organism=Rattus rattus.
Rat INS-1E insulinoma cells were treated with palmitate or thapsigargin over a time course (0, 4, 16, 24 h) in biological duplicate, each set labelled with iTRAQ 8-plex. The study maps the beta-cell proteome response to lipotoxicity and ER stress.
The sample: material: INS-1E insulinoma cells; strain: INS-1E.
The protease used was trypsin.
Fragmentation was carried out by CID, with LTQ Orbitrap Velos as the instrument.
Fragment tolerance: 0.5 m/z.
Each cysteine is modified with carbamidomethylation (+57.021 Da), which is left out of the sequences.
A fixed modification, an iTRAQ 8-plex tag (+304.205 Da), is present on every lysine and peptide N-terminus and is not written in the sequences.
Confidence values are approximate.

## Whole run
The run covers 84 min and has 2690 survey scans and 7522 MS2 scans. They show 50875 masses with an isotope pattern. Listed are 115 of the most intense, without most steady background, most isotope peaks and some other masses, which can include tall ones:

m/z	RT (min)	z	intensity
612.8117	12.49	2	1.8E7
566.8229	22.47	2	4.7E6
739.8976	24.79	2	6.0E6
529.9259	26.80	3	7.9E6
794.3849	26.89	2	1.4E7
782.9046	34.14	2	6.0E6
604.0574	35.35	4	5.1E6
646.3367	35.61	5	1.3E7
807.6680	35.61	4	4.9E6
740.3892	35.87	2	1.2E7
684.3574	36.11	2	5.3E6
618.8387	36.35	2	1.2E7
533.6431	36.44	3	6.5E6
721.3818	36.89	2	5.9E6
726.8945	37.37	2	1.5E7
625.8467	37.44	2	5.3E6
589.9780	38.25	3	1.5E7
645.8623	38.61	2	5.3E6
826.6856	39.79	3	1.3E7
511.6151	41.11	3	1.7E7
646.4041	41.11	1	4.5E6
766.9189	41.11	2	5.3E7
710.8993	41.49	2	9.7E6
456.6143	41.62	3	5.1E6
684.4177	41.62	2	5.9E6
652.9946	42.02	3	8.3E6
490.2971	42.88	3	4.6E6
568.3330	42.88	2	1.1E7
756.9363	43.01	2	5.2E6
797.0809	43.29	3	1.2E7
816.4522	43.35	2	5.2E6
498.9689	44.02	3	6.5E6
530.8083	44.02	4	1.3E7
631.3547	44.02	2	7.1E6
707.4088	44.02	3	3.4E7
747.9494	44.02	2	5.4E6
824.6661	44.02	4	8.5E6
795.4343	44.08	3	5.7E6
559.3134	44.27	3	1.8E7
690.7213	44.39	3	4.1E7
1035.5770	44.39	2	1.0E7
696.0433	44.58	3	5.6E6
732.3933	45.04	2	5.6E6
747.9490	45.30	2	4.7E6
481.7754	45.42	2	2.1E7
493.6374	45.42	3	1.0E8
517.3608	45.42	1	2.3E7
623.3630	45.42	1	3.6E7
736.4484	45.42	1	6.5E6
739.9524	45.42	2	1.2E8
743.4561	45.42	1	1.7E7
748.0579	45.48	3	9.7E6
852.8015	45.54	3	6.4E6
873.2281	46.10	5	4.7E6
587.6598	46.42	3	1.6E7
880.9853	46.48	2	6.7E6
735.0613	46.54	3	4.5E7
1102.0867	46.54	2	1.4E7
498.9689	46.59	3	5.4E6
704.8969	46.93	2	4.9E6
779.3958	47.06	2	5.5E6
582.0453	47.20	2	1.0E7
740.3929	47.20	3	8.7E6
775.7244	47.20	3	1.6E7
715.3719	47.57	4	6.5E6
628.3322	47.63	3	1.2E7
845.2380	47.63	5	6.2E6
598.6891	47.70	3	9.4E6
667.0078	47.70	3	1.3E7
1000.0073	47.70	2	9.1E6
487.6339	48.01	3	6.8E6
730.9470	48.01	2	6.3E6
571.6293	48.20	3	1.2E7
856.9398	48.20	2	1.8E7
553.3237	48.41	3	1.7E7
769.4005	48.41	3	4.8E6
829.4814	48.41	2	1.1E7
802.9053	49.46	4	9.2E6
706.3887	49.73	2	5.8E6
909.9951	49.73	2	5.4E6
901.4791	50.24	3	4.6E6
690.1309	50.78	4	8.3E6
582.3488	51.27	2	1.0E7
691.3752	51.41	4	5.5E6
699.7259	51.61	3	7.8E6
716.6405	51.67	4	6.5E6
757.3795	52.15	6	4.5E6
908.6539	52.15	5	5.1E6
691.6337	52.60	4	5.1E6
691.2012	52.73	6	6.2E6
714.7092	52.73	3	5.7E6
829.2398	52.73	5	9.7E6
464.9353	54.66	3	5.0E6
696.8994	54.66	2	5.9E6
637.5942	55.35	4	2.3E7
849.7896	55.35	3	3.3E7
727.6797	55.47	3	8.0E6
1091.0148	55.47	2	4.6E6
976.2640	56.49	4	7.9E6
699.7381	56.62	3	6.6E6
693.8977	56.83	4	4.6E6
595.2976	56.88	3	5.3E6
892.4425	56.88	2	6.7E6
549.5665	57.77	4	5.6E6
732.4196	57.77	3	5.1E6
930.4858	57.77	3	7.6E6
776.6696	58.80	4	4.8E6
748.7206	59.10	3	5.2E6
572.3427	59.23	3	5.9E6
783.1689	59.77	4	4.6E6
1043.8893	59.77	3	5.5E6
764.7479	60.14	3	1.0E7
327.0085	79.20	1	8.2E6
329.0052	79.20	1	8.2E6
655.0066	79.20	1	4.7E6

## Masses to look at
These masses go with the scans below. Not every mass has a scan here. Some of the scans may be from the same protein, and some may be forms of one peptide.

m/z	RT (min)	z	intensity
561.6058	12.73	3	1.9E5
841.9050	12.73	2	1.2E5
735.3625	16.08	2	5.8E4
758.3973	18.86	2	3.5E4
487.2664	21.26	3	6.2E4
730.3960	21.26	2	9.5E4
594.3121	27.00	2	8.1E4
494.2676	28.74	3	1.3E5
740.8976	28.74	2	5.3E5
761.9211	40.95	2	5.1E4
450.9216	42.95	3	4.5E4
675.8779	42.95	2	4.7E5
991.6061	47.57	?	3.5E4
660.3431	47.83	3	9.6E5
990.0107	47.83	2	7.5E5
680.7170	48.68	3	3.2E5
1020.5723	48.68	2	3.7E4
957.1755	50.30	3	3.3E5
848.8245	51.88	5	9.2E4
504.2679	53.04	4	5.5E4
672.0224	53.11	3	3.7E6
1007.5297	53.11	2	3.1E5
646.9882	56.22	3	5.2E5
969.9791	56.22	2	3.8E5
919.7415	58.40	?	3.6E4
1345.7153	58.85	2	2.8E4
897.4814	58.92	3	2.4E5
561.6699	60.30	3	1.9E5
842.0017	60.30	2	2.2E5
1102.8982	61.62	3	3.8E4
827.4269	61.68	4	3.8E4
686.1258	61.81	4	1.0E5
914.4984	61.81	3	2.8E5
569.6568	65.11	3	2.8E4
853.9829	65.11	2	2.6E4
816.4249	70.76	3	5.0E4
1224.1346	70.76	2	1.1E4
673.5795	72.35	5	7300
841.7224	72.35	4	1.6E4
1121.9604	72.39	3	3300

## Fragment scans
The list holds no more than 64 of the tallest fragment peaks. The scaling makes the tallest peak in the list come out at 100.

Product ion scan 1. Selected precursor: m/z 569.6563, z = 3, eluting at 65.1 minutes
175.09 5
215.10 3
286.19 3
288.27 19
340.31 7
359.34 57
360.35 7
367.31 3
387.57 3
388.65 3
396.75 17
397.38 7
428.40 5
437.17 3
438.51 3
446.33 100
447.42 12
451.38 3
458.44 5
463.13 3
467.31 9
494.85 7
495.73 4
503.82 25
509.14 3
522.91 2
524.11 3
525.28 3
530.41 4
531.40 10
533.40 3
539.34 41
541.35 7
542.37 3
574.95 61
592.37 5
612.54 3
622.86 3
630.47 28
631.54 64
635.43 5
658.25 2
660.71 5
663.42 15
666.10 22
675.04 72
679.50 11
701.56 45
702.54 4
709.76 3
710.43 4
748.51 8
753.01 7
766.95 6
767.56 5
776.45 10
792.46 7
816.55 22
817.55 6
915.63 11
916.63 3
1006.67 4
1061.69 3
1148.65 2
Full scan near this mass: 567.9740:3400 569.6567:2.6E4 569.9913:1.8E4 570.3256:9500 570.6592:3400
Peak labels:
175.09,y1 +R
288.27,y2 +I
630.47,y5 +TQL
359.34,y6^2 +S
816.55,y7 +V
915.63,y8 +V
458.44,y8^2
792.46,b5
396.75,b5^2
446.33,b6^2 +V
539.34,b8^2 +VS
710.43,b11^2 +TQL
766.95,b12^2 +I
612.54,y5-H2O
701.56,b11-H2O^2
817.55,y7 M+1
916.63,y8 M+1
Candidates: {"EETAGVVSTQLIR": "very likely"}

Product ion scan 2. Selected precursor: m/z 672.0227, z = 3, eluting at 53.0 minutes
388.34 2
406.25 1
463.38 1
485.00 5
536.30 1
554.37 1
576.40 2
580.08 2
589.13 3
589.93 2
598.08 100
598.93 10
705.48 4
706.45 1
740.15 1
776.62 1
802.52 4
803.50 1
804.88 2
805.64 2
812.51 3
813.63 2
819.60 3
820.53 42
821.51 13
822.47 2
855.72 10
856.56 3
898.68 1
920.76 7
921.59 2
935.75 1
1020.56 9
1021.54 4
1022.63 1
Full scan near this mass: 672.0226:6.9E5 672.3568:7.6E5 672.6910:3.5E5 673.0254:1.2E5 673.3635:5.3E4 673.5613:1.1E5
Peak labels:
812.51,y6
485.00,y7^2 +R
598.08,y9^2 +PE
576.40,b3 +TGL
705.48,b4 +E
820.53,b5 +D
920.76,b13^2
802.52,b5-H2O
706.45,b4 M+1
803.50,b5-H2O M+1
821.51,b5 M+1
Candidates: {"TGLEDPERYLFVDR": "near certain"}

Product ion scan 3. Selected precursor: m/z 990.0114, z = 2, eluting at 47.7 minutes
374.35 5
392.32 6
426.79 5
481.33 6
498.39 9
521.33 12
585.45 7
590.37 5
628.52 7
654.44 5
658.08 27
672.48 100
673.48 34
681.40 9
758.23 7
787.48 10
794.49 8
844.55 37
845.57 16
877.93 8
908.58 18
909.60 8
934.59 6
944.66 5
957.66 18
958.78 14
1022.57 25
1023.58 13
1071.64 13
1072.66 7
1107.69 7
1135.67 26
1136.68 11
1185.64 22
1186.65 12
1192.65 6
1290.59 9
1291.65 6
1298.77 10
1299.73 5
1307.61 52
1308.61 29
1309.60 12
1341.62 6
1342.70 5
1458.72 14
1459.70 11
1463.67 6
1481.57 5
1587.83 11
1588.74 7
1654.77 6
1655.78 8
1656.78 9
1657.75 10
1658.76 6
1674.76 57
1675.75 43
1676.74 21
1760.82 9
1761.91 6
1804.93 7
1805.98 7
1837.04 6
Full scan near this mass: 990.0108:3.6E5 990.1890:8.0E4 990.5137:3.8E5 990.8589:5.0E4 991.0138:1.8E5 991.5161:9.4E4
Peak labels:
498.39,y4
585.45,y5 +S
672.48,y6 +S
787.48,y7 +D
844.55,y8 +G
957.66,y9 +I
1071.64,y10 +N
1185.64,y11 +N
1298.77,y12 +L
1458.72,y13 +C
1587.83,y14 +E
392.32,b1 +S
521.33,b2 +E
681.40,b3 +C
794.49,b4 +L
908.58,b5 +N
1022.57,b6 +N
1135.67,b7 +I
1192.65,b8 +G
1307.61,b9 +D
1804.93,b14
481.33,y4-NH3
654.44,y6-H2O
1290.59,b9-NH3
1463.67,b11-H2O
1674.76,b13-NH3
1107.69,a7
673.48,y6 M+1
845.57,y8 M+1
909.60,b5 M+1
1023.58,b6 M+1
1072.66,y10 M+1
1136.68,b7 M+1
1186.65,y11 M+1
1291.65,b9-NH3 M+1
1299.73,y12 M+1
1308.61,b9 M+1
1459.70,y13 M+1
1588.74,y14 M+1
1675.75,b13-NH3 M+1
1805.98,b14 M+1
Candidates: {"SECLNNIGDSSPLIR": "near certain"}

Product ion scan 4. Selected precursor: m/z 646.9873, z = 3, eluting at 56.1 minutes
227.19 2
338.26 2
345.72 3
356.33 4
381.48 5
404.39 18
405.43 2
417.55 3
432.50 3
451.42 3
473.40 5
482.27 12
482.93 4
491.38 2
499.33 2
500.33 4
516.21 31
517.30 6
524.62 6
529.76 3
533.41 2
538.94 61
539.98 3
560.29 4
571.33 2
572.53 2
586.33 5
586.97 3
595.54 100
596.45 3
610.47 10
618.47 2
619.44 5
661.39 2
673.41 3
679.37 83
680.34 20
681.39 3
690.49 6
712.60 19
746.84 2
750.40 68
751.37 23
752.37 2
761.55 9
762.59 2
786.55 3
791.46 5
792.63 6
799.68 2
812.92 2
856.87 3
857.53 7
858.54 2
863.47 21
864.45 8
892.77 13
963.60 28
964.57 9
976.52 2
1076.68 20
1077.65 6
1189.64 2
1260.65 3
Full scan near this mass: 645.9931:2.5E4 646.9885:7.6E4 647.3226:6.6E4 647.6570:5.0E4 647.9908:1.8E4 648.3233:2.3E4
Peak labels:
227.19,y2 +AH
356.33,y3 +E
516.21,y4 +C
679.37,y5 +Y
750.40,y6 +A
863.47,y7 +L
432.50,y7^2
976.52,y8 +L
404.39,b1 +V
491.38,b2 +S
619.44,b3 +Q
690.49,b4 +A
761.55,b5 +A
963.60,b7 +SD
482.27,b7^2
1076.68,b8 +L
538.94,b8^2
1189.64,b9 +L
595.54,b9^2
1260.65,b10 +A
712.60,b11^2 +Y
792.63,b12^2 +C
892.77,b14^2 +EA
673.41,b4-NH3
405.43,b1 M+1
517.30,y4 M+1
680.34,y5 M+1
751.37,y6 M+1
762.59,b5 M+1
864.45,y7 M+1
964.57,b7 M+1
1077.65,b8 M+1
Candidates: {"VSQAASDLLAYCEAH": "near certain"}

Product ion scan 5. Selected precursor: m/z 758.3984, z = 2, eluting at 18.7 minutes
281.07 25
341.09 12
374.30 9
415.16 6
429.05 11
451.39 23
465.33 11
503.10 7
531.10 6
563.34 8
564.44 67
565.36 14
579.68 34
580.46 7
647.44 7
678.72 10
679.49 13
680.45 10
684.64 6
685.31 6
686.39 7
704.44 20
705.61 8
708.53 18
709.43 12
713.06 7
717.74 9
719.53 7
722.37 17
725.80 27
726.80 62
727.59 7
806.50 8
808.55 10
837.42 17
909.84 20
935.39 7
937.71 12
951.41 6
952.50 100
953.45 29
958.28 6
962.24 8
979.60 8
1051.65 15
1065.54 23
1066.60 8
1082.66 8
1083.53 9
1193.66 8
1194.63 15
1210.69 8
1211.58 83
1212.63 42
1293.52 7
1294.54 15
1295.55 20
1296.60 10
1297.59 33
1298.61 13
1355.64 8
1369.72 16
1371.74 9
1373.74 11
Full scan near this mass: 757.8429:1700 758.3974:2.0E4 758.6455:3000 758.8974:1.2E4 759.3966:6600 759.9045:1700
Peak labels:
451.39,y1 +K
564.44,y2 +L
679.49,y3 +D
808.55,y4 +E
937.71,y5 +E
1051.65,y6 +N
465.33,b1 +C
708.53,b3 +NE
837.42,b4 +E
952.50,b5 +D
1065.54,b6 +L
935.39,b5-NH3
565.36,y2 M+1
953.45,b5 M+1
1066.60,b6 M+1
Candidates: {"CNEEDLK": "near certain"}

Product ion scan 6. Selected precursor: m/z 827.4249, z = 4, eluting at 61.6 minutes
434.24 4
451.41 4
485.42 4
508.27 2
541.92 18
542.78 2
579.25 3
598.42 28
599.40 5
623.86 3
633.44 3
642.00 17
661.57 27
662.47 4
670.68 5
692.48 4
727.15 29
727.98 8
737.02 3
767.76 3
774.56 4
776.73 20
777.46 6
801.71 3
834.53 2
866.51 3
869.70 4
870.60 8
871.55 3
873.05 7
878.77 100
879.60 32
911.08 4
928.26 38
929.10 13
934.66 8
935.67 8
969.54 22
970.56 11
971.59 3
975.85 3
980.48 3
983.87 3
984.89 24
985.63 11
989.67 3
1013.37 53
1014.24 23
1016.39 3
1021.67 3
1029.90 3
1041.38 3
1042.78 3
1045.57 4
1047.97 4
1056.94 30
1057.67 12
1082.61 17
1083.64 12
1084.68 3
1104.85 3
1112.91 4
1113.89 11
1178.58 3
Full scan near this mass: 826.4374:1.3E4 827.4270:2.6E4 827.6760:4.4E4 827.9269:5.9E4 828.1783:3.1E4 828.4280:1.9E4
Peak labels:
508.27,y4
579.25,y5 +A
692.48,y6 +L
878.77,y17^2
928.26,y18^2 +V
984.89,y19^2 +I
1013.37,y20^2 +G
1056.94,y21^2 +S
434.24,b1 +E
870.60,b5
969.54,b6 +V
1082.61,b7 +I
541.92,b7^2
642.00,b9^2 +LS
727.15,b11^2 +GI
776.73,b12^2 +V
871.55,b5 M+1
970.56,b6 M+1
1083.64,b7 M+1
Candidates: {"ESSFDVILSGIVPGSTSLHSPEALADM(ox)AR": "near certain"}

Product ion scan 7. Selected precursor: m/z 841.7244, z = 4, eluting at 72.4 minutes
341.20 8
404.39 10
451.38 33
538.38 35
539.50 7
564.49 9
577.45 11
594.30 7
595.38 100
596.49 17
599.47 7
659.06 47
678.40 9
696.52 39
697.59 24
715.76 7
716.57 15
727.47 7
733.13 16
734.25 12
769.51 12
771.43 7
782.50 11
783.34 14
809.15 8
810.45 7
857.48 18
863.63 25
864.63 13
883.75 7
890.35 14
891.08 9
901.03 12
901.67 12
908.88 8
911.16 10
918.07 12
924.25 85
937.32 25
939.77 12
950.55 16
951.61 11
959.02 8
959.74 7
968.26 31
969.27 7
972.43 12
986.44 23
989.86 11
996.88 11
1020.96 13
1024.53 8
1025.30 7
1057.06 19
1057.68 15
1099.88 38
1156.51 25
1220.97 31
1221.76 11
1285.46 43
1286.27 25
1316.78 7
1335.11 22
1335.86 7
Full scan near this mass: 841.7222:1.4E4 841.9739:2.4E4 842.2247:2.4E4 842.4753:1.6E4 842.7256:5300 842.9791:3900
Peak labels:
451.38,y1 +K
538.38,y2 +S
595.38,y3 +G
696.52,y4 +T
733.13,y11^2
782.50,y12^2 +V
939.77,y16^2
968.26,y17^2 +G
1024.53,y18^2 +L
883.75,y23^3
404.39,b1 +V
716.57,b4 +ALQ
863.63,b5 +F
1316.78,b9
659.06,b9^2
901.03,b15^2
950.55,b16^2 +V
986.44,b17^2 +A
1099.88,b19^2 +AR
1156.51,b20^2 +L
1220.97,b21^2 +E
1285.46,b22^2 +E
1335.11,b23^2 +V
577.45,y3-H2O
809.15,y13-H2O^2
959.02,y17-H2O^2
1057.68,b7-H2O
539.50,y2 M+1
596.49,y3 M+1
864.63,b5 M+1
Candidates: {"VALQFPDQLLGDAGAVAARLEEVTGSK": "near certain"}

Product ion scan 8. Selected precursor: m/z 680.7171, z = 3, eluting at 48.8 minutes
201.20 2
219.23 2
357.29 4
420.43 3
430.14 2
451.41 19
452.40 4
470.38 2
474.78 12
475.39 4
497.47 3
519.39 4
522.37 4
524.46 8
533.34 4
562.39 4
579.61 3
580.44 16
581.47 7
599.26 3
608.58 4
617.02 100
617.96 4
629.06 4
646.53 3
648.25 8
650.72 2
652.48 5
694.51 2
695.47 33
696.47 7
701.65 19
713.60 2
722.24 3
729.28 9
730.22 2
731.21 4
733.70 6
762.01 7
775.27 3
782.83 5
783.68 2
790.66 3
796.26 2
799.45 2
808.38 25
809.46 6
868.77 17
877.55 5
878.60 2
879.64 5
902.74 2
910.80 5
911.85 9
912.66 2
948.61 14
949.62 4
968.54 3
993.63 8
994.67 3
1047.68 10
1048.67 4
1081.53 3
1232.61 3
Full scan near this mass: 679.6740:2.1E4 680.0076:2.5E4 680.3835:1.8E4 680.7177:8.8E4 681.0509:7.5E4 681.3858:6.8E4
Peak labels:
451.41,y1 +K
580.44,y2 +E
695.47,y3 +D
808.38,y4 +L
879.64,y5 +A
993.63,y6 +N
497.47,y6^2
646.53,y9^2 +QAV
519.39,b2 +TI
877.55,b5 +ETQ
948.61,b6 +A
474.78,b6^2
1047.68,b7 +V
524.46,b7^2
617.02,b9^2 +NA
562.39,y2-H2O
452.40,y1 M+1
696.47,y3 M+1
809.46,y4 M+1
878.60,b5 M+1
949.62,b6 M+1
994.67,y6 M+1
1048.67,b7 M+1
Candidates: {"TIETQAVNALDEK": "near certain"}

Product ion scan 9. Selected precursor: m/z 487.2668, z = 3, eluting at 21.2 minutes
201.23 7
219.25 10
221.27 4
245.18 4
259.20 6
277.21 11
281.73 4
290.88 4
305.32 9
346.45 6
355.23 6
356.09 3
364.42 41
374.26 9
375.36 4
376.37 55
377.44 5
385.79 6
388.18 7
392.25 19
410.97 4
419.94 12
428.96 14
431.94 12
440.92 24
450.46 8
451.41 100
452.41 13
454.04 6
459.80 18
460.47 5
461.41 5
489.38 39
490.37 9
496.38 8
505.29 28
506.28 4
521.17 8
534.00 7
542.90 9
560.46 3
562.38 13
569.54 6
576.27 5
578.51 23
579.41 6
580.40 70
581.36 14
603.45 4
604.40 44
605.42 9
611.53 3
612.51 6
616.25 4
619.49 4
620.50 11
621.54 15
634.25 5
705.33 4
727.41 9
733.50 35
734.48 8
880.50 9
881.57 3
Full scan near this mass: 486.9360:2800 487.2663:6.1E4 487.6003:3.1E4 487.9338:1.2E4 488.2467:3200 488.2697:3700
Peak labels:
451.41,y1 +K
580.40,y2 +E
727.41,y3 +M(ox)
364.42,y3^2
428.96,y4^2 +E
542.90,y6^2 +LD
376.37,b1 +A
489.38,b2 +L
604.40,b3 +D
733.50,b4 +E
880.50,b5 +M(ox)
440.92,b5^2
505.29,b6^2 +E
562.38,y2-H2O
419.94,y4-H2O^2
431.94,b5-H2O^2
377.44,b1 M+1
452.41,y1 M+1
490.37,b2 M+1
581.36,y2 M+1
605.42,b3 M+1
734.48,b4 M+1
881.57,b5 M+1
Candidates: {"ALDEM(ox)EK": "near certain"}

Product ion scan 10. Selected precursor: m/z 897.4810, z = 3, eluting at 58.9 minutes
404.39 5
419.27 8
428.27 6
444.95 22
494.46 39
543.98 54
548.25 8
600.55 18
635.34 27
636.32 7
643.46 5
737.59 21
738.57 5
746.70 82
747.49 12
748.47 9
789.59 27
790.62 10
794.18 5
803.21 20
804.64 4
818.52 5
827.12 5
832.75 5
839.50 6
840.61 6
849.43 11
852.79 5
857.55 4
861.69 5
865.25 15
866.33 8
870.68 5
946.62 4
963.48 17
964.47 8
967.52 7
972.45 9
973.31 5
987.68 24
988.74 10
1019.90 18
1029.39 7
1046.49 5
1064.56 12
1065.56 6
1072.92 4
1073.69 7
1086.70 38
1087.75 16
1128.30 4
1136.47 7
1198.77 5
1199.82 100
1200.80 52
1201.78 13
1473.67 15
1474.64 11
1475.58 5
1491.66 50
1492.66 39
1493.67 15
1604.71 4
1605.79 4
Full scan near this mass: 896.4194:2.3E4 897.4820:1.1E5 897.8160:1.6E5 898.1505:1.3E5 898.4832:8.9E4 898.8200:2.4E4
Peak labels:
419.27,y3 +EDR
548.25,y4 +E
635.34,y5 +S
849.43,y7 +TL
963.48,y8 +N
1064.56,y9 +T
1491.66,y13
746.70,y13^2
1604.71,y14 +I
803.21,y14^2
404.39,b1 +V
789.59,b5
444.95,b6^2 +V
987.68,b7 +V
494.46,b7^2
1086.70,b8 +V
543.98,b8^2
1199.82,b9 +I
600.55,b9^2
972.45,b16^2
1046.49,y9-H2O
1473.67,y13-H2O
737.59,y13-H2O^2
643.46,b4-H2O
870.68,b6-H2O
1019.90,b17-H2O^2
636.32,y5 M+1
790.62,b5 M+1
964.47,y8 M+1
988.74,b7 M+1
1065.56,y9 M+1
1087.75,b8 M+1
1200.80,b9 M+1
1474.64,y13-H2O M+1
1492.66,y13 M+1
1605.79,y14 M+1
Candidates: {"VASVQVVVIPCGITNTLSEEDR": "near certain"}

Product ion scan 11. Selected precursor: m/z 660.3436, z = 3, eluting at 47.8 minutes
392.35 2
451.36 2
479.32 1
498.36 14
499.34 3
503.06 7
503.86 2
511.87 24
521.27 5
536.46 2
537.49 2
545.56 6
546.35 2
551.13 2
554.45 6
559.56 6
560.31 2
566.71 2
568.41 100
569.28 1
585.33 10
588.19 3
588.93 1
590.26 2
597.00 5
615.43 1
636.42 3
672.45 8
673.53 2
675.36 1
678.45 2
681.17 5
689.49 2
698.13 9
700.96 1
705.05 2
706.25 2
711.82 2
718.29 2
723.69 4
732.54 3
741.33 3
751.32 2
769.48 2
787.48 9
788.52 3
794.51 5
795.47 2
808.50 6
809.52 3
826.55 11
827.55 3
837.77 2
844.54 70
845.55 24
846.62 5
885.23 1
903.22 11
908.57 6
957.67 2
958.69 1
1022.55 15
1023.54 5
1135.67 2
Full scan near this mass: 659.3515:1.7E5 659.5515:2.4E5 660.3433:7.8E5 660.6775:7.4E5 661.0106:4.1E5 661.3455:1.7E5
Same neutral mass as scan 3, at another charge and at about the same time. Shared peaks include scan 3's b6, b7, y4, y5, y6, y7, y8 and y9.
Peak labels:
498.36,y4
585.33,y5 +S
672.45,y6 +S
787.48,y7 +D
844.54,y8 +G
957.67,y9 +I
521.27,b2 +SE
908.57,b5 +CLN
1022.55,b6 +N
511.87,b6^2
1135.67,b7 +I
568.41,b7^2
597.00,b8^2 +G
698.13,b10^2 +DS
903.22,b14^2
826.55,y8-H2O
499.34,y4 M+1
673.53,y6 M+1
788.52,y7 M+1
827.55,y8-H2O M+1
845.55,y8 M+1
958.69,y9 M+1
1023.54,b6 M+1
Candidates: {"SECLNNIGDSSPLIR": "near certain"}

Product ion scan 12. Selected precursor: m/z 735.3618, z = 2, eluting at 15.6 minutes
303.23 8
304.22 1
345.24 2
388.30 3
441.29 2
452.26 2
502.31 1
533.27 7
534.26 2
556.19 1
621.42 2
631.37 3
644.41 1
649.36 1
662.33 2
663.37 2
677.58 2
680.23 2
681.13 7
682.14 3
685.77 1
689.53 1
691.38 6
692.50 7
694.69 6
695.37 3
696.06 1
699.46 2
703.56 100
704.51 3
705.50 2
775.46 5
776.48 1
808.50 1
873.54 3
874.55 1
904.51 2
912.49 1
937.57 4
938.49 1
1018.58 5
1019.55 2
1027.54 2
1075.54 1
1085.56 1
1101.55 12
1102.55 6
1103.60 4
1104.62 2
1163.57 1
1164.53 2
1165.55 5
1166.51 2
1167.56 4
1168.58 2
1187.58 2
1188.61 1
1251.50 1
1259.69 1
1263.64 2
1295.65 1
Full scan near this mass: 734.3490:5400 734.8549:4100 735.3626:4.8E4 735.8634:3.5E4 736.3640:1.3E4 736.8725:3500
Peak labels:
303.23,y2 +QR
533.27,y4 +TE
775.46,y6 +LE
388.30,y6^2
1018.58,y8 +NE
695.37,b3 +M(ox)NE
937.57,b5 +LE
1167.56,b7 +TE
534.26,y4 M+1
776.48,y6 M+1
938.49,b5 M+1
1019.55,y8 M+1
1168.58,b7 M+1
Candidates: {"M(ox)NELETEQR": "very likely"}

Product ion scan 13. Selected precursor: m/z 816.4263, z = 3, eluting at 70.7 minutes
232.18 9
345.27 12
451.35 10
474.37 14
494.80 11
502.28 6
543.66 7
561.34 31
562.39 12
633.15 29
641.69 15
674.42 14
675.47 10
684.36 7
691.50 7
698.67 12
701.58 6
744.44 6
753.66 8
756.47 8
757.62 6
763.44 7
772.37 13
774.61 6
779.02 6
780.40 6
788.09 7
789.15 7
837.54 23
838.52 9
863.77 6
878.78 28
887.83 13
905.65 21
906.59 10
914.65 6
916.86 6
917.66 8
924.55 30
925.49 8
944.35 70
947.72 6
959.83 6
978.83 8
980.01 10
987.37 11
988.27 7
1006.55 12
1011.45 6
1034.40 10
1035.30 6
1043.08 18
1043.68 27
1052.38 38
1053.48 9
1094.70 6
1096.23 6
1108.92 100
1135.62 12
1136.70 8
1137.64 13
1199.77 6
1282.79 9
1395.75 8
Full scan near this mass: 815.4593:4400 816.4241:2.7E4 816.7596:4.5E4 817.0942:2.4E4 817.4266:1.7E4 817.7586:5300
Peak labels:
232.18,y2 +GR
345.27,y3 +I
474.37,y4 +E
561.34,y5 +S
674.42,y6 +I
837.54,y7 +Y
924.55,y8 +S
772.37,y13^2
691.50,b4
905.65,b6 +TL
1006.55,b7 +T
1135.62,b8 +E
1282.79,b9 +M(ox)
641.69,b9^2
1395.75,b10 +L
698.67,b10^2
887.83,b13^2 +QSY
944.35,b14^2 +I
987.37,b15^2 +S
1052.38,b16^2 +E
1108.92,b17^2 +I
633.15,b9-H2O^2
753.66,b11-H2O^2
1043.08,b16-H2O^2
878.78,b13-H2O^2 or y15^2
838.52,y7 M+1
906.59,b6 M+1
925.49,y8 M+1
1136.70,b8 M+1
Candidates: {"ASVETLTEM(ox)LQSYISEIGR": "near certain"}

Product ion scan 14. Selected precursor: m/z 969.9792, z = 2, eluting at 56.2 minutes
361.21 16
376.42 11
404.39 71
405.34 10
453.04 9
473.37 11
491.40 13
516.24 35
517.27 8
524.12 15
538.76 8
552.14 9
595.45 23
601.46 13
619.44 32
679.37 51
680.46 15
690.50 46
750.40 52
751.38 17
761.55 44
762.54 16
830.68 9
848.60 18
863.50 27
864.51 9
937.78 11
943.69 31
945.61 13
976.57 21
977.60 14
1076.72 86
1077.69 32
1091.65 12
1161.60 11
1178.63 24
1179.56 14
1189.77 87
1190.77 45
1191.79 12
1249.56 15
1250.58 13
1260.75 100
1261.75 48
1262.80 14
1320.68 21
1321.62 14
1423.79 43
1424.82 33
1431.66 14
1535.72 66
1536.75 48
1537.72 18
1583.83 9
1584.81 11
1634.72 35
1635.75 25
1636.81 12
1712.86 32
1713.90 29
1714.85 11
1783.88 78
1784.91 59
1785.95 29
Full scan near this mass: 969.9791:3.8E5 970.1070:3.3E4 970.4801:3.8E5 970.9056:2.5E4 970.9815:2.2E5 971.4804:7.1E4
The same neutral mass as scan 4, at another charge and at about the same time. The peaks in common include scan 4's b8, b9, b10, y4, y5, y6, y7 and y8.
Peak labels:
516.24,y4
679.37,y5 +Y
750.40,y6 +A
863.50,y7 +L
976.57,y8 +L
1091.65,y9 +D
1178.63,y10 +S
1249.56,y11 +A
1320.68,y12 +A
1535.72,y14 +SQ
404.39,b1 +V
491.40,b2 +S
619.44,b3 +Q
690.50,b4 +A
761.55,b5 +A
848.60,b6 +S
1076.72,b8 +DL
1189.77,b9 +L
1260.75,b10 +A
1423.79,b11 +Y
1583.83,b12 +C
1712.86,b13 +E
1783.88,b14 +A
1431.66,y13-NH3
473.37,b2-H2O
601.46,b3-H2O
830.68,b6-H2O
945.61,b7-H2O
376.42,a1
405.34,b1 M+1
517.27,y4 M+1
680.46,y5 M+1
751.38,y6 M+1
762.54,b5 M+1
864.51,y7 M+1
977.60,y8 M+1
1077.69,b8 M+1
1179.56,y10 M+1
1190.77,b9 M+1
1250.58,y11 M+1
1261.75,b10 M+1
1321.62,y12 M+1
1424.82,b11 M+1
1536.75,y14 M+1
1584.81,b12 M+1
1713.90,b13 M+1
1784.91,b14 M+1
Candidates: {"VSQAASDLLAYCEAH": "near certain"}

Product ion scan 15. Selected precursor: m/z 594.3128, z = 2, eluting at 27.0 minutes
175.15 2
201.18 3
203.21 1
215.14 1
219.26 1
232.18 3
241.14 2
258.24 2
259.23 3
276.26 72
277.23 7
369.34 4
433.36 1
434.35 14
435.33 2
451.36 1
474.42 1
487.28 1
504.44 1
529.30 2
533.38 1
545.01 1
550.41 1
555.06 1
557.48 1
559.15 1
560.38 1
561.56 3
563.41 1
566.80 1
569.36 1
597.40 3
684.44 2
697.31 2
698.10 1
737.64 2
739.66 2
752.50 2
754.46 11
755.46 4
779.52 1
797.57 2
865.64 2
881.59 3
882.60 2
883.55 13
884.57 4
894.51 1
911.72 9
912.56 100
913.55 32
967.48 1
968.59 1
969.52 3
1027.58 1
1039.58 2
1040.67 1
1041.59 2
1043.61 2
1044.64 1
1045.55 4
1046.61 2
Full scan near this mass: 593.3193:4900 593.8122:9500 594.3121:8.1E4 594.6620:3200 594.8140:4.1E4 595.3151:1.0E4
Peak labels:
175.15,y1 +R
276.26,y2 +T
754.46,y6
434.35,b1 +E
597.40,b2 +Y
684.44,b3 +S
912.56,b5 +LD
259.23,y2-NH3
435.33,b1 M+1
755.46,y6 M+1
913.55,b5 M+1
Candidates: {"EYSLDTR": "near certain"}

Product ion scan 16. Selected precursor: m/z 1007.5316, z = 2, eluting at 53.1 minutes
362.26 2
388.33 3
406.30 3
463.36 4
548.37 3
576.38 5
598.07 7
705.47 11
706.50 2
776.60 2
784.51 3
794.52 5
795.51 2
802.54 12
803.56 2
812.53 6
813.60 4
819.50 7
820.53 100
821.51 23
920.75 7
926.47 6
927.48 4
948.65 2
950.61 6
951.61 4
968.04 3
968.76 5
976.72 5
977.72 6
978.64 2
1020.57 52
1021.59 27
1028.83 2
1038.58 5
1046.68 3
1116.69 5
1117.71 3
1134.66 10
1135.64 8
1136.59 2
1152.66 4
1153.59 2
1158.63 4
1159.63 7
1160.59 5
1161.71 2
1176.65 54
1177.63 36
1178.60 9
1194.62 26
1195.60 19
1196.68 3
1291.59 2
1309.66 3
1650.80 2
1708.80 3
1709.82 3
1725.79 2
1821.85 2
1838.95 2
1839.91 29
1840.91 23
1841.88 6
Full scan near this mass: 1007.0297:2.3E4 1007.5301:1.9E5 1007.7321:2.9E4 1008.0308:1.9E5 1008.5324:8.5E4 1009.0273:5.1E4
Same neutral mass as scan 2, at another charge and at about the same time. Shared peaks include scan 2's b3, b4, b5, y6 and y9^2.
Peak labels:
812.53,y6
1194.62,y9 +PER
598.07,y9^2
1309.66,y10 +D
776.60,y12^2 +LE
406.30,b1 +T
463.36,b2 +G
576.38,b3 +L
705.47,b4 +E
820.53,b5 +D
1046.68,b7 +PE
1839.91,b13
794.52,y6-H2O
950.61,y7-H2O
1176.65,y9-H2O
1291.59,y10-H2O
802.54,b5-H2O
548.37,a3
706.50,b4 M+1
803.56,b5-H2O M+1
821.51,b5 M+1
1177.63,y9-H2O M+1
1195.60,y9 M+1
1840.91,b13 M+1
Candidates: {"TGLEDPERYLFVDR": "near certain"}

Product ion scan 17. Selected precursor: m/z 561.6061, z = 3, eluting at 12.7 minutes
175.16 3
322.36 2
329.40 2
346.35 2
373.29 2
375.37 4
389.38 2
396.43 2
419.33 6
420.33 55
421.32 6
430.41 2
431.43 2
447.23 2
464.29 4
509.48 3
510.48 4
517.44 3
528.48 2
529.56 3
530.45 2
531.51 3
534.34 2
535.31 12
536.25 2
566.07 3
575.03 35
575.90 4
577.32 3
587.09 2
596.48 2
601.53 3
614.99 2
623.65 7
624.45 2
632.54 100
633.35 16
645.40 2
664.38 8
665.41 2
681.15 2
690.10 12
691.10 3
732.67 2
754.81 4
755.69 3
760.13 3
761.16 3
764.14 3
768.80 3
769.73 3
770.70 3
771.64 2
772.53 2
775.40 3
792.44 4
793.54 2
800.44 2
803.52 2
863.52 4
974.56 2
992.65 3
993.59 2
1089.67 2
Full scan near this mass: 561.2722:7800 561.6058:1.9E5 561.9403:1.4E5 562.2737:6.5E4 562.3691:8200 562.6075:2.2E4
Peak labels:
175.16,y1 +R
464.29,y3 +CE
577.32,y4 +I
664.38,y5 +S
792.44,y6 +Q
863.52,y7 +A
992.65,y8 +E
575.03,y9^2 +R
632.54,y10^2 +D
420.33,b1 +D
535.31,b2 +D
510.48,b6^2
690.10,b9^2 +SIC
775.40,y6-NH3
421.32,b1 M+1
536.25,b2 M+1
665.41,y5 M+1
793.54,y6 M+1
993.59,y8 M+1
Candidates: {"DDREAQSICER": "near certain"}

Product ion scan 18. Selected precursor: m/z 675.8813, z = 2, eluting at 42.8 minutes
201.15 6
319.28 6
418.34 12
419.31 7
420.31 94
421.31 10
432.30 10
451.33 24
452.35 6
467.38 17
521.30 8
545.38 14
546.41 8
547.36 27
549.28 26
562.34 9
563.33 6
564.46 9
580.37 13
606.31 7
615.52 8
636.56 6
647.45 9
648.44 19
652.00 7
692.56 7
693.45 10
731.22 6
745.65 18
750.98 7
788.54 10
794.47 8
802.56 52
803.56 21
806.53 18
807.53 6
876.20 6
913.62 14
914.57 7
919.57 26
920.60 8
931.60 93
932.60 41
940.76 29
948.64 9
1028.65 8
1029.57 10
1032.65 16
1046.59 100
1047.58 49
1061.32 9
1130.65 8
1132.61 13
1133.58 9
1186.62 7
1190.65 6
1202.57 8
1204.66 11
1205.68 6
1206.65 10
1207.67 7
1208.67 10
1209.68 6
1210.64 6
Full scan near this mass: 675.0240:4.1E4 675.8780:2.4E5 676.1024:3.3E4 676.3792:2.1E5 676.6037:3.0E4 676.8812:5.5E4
Peak labels:
319.28,y3 +GSR
432.30,y4 +L
545.38,y5 +L
745.65,y7 +SL
802.56,y8 +G
931.60,y9 +E
420.31,b1 +D
549.28,b2 +E
606.31,b3 +G
693.45,b4 +S
806.53,b5 +L
919.57,b6 +L
1032.65,b7 +L
913.62,y9-H2O
788.54,b5-H2O
521.30,a2
421.31,b1 M+1
803.56,y8 M+1
807.53,b5 M+1
920.60,b6 M+1
932.60,y9 M+1
Candidates: {"DEGSLLLGSR": "near certain"}

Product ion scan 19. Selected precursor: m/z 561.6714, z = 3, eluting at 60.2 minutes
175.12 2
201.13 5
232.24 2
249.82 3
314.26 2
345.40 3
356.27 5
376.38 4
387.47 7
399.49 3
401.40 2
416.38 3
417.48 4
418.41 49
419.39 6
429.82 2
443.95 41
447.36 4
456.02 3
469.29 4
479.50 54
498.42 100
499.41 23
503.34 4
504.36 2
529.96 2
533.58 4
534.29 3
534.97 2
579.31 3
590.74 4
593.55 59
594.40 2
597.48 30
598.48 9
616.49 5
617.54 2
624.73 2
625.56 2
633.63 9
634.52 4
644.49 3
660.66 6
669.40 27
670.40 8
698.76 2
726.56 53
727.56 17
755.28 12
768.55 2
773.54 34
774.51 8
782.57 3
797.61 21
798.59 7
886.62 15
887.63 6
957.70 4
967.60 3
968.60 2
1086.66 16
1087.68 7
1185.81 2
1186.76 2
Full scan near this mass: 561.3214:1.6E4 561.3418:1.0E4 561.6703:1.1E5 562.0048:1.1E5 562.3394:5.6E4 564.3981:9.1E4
Peak labels:
401.40,y3 +LIR
498.42,y4 +P
249.82,y4^2
597.48,y5 +V
726.56,y6 +E
797.61,y7 +A
399.49,y7^2
456.02,y8^2 +L
633.63,y11^2 +PEE
418.41,b1 +L
644.49,b3 +PE
773.54,b4 +E
886.62,b5 +L
443.95,b5^2
957.70,b6 +A
479.50,b6^2
1086.66,b7 +E
1185.81,b8 +V
593.55,b8^2
755.28,b11^2 +PLI
616.49,a3
419.39,b1 M+1
499.41,y4 M+1
598.48,y5 M+1
727.56,y6 M+1
774.51,b4 M+1
798.59,y7 M+1
887.63,b5 M+1
1087.68,b7 M+1
1186.76,b8 M+1
Candidates: {"LPEELAEVPLIR": "near certain"}

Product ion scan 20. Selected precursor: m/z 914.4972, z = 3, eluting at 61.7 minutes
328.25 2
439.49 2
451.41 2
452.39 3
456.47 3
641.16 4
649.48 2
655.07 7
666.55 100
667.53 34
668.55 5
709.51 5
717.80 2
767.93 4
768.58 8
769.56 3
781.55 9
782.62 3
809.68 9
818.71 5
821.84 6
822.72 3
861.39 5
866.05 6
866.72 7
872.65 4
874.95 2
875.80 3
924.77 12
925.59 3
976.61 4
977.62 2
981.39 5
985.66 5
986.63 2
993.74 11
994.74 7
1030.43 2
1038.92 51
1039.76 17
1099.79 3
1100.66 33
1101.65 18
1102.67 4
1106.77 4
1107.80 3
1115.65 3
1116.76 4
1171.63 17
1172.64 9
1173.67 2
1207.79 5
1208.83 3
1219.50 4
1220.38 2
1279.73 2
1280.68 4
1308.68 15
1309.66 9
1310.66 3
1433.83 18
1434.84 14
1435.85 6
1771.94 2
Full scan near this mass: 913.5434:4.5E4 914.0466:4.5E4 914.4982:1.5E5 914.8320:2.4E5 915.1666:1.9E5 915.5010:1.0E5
Peak labels:
456.47,y4
666.55,y6 +PL
781.55,y7 +D
993.74,y9 +VL
1106.77,y10 +I
1207.79,y11 +T
1433.83,y13 +PE
717.80,y13^2
821.84,y15^2 +AH
452.39,b1 +F
709.51,b3 +QE
872.65,b4 +Y
985.66,b5 +I
1100.66,b6 +D
1171.63,b7 +A
1308.68,b8 +H
655.07,b8^2
767.93,b10^2 +PE
818.71,b11^2 +T
874.95,b12^2 +I
924.77,b13^2 +V
1038.92,b15^2 +LD
649.48,y6-NH3
976.61,y9-NH3
809.68,b11-H2O^2
866.05,b12-H2O^2
667.53,y6 M+1
782.62,y7 M+1
977.62,y9-NH3 M+1
986.63,b5 M+1
994.74,y9 M+1
1101.65,b6 M+1
1107.80,y10 M+1
1172.64,b7 M+1
1208.83,y11 M+1
1309.66,b8 M+1
1434.84,y13 M+1
Candidates: {"FQEYIDAHPETIVLDPLPAIR": "near certain"}

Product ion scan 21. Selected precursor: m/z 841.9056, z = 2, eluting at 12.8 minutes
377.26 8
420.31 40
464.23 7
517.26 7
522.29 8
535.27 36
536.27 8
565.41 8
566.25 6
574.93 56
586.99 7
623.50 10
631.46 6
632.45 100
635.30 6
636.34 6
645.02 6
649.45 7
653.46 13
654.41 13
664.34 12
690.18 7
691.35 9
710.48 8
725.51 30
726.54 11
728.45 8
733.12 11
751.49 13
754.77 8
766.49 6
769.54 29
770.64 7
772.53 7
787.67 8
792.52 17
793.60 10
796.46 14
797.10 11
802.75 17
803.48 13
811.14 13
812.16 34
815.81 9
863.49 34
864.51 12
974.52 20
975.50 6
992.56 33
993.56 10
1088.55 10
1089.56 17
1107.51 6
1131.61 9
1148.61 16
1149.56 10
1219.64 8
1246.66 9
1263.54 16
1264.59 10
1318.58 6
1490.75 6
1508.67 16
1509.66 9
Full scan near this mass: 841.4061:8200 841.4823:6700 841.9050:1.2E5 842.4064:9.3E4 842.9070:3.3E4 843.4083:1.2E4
The same neutral mass as scan 17, at another charge and at about the same time. The peaks in common include that scan's b1, b2, y3, y5, y7, y8, y9^2 and y10^2.
Peak labels:
464.23,y3 +CER
664.34,y5 +SI
863.49,y7 +AQ
992.56,y8 +E
1148.61,y9 +R
574.93,y9^2
1263.54,y10 +D
632.45,y10^2
420.31,b1 +D
535.27,b2 +D
691.35,b3 +R
1219.64,b8
1508.67,b10 +CE
974.52,y8-H2O
1131.61,y9-NH3
1246.66,y10-NH3
623.50,y10-H2O^2
517.26,b2-H2O
803.48,b4-NH3
1088.55,b7-H2O
1089.56,b7-NH3
1490.75,b10-H2O
792.52,y6 or a4
536.27,b2 M+1
864.51,y7 M+1
993.56,y8 M+1
1149.56,y9 M+1
1264.59,y10 M+1
1509.66,b10 M+1
Candidates: {"DDREAQSICER": "near certain"}

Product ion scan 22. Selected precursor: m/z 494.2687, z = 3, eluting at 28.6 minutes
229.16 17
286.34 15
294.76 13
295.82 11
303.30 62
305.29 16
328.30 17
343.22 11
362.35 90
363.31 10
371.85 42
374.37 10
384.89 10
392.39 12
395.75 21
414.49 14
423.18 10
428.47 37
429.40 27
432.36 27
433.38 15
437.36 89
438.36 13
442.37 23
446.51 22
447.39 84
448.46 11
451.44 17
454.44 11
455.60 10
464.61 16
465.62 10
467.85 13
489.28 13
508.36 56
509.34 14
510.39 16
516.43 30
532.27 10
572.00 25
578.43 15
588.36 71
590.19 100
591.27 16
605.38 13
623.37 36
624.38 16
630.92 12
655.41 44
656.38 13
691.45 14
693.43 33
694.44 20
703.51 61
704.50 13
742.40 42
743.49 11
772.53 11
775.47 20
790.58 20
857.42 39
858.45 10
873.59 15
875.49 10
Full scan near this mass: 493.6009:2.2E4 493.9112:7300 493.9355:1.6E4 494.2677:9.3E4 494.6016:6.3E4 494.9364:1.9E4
Peak labels:
303.30,y2 +QR
432.36,y3 +E
489.28,y4 +G
691.45,y6 +TT
362.35,b1 +G
588.36,b3 +II
703.51,b4 +D
790.58,b5 +S
395.75,b5^2
446.51,b6^2 +T
590.19,b9^2 +TGE
772.53,b5-H2O
873.59,b6-H2O
437.36,b6-H2O^2
516.43,b8-H2O^2
447.39,a2 or y8^2
363.31,b1 M+1
704.50,b4 M+1
Candidates: {"GIIDSTTGEQR": "near certain"}

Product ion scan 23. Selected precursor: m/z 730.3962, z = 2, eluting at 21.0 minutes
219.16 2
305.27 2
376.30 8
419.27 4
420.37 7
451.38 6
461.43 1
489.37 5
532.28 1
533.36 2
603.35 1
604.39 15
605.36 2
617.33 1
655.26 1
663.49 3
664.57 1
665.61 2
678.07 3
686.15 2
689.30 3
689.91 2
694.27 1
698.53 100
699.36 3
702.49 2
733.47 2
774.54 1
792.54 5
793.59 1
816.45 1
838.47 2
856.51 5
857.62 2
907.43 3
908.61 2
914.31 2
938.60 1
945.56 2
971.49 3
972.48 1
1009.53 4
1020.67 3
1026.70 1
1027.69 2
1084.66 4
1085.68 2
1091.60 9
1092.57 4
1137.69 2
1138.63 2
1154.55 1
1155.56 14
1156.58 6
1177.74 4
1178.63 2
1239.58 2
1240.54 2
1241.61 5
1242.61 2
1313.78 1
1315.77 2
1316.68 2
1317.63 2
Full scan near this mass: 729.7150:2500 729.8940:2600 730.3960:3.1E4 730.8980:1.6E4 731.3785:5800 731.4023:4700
Same neutral mass as scan 9, in a different charge state and at about the same time. The peaks in common include scan 9's b1, b2, b3, b4 and y1.
Peak labels:
451.38,y1 +K
856.51,y4 +EM(ox)E
971.49,y5 +D
1084.66,y6 +L
376.30,b1 +A
489.37,b2 +L
604.39,b3 +D
733.47,b4 +E
1009.53,b6 +M(ox)E
605.36,b3 M+1
857.62,y4 M+1
972.48,y5 M+1
1085.68,y6 M+1
Candidates: {"ALDEM(ox)EK": "near certain"}

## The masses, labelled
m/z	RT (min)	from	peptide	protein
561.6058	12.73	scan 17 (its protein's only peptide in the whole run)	DDREAQSICER	Ap1b1 (or a close relative) (rests on one peptide)
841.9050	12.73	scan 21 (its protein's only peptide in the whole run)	DDREAQSICER	Ap1b1 (or a close relative) (rests on one peptide)
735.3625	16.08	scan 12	M(ox)NELETEQR	Hook1
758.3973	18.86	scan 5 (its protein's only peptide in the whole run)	CNEEDLK	Tollip (rests on one peptide)
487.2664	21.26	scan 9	ALDEM(ox)EK	Pspc1
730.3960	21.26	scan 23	ALDEM(ox)EK	Pspc1
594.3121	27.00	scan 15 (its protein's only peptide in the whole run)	EYSLDTR	Skic8 (rests on one peptide)
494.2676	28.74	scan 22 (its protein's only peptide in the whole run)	GIIDSTTGEQR	Atp2b3 (rests on one peptide)
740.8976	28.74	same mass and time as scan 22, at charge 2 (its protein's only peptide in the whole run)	GIIDSTTGEQR	Atp2b3 (rests on one peptide)
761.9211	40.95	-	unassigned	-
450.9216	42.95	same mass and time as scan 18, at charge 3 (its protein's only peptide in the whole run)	DEGSLLLGSR	Lrrc41 (rests on one peptide)
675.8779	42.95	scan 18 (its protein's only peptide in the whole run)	DEGSLLLGSR	Lrrc41 (rests on one peptide)
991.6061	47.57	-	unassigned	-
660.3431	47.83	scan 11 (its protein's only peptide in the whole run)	SECLNNIGDSSPLIR	Tnpo1 (rests on one peptide)
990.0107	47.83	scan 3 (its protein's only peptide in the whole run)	SECLNNIGDSSPLIR	Tnpo1 (rests on one peptide)
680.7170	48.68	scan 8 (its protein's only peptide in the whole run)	TIETQAVNALDEK	Lztfl1 (rests on one peptide)
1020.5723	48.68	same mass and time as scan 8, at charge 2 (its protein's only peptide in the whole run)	TIETQAVNALDEK	Lztfl1 (rests on one peptide)
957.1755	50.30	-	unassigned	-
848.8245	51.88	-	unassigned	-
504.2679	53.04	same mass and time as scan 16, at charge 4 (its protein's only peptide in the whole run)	TGLEDPERYLFVDR	Myh10 (rests on one peptide)
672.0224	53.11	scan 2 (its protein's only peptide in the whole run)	TGLEDPERYLFVDR	Myh10 (rests on one peptide)
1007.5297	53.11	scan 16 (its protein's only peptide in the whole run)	TGLEDPERYLFVDR	Myh10 (rests on one peptide)
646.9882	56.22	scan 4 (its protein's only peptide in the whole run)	VSQAASDLLAYCEAH	Gng4 (rests on one peptide)
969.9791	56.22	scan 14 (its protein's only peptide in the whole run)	VSQAASDLLAYCEAH	Gng4 (rests on one peptide)
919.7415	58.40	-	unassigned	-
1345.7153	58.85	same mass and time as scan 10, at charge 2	VASVQVVVIPCGITNTLSEEDR	Eprs1
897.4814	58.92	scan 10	VASVQVVVIPCGITNTLSEEDR	Eprs1
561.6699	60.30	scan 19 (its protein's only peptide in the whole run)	LPEELAEVPLIR	Lrch3 (rests on one peptide)
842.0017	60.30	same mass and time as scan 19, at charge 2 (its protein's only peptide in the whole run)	LPEELAEVPLIR	Lrch3 (rests on one peptide)
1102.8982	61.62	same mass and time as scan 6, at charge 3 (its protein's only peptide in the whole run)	ESSFDVILSGIVPGSTSLHSPEALADM(ox)AR	Ciapin1 (rests on one peptide)
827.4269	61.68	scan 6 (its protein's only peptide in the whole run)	ESSFDVILSGIVPGSTSLHSPEALADM(ox)AR	Ciapin1 (rests on one peptide)
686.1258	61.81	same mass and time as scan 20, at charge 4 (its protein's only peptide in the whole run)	FQEYIDAHPETIVLDPLPAIR	Itpk1 (rests on one peptide)
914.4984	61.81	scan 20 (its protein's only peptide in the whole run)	FQEYIDAHPETIVLDPLPAIR	Itpk1 (rests on one peptide)
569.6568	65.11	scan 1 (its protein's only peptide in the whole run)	EETAGVVSTQLIR	RT1-Bb (rests on one peptide)
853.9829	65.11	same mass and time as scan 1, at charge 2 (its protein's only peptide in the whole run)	EETAGVVSTQLIR	RT1-Bb (rests on one peptide)
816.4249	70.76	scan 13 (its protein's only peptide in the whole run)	ASVETLTEM(ox)LQSYISEIGR	Taf8 (rests on one peptide)
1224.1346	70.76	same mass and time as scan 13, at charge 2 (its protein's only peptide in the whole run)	ASVETLTEM(ox)LQSYISEIGR	Taf8 (rests on one peptide)
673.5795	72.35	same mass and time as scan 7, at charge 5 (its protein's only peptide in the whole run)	VALQFPDQLLGDAGAVAARLEEVTGSK	Dph2 (rests on one peptide)
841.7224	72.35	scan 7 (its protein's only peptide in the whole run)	VALQFPDQLLGDAGAVAARLEEVTGSK	Dph2 (rests on one peptide)
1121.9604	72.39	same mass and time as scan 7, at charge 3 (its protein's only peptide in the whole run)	VALQFPDQLLGDAGAVAARLEEVTGSK	Dph2 (rests on one peptide)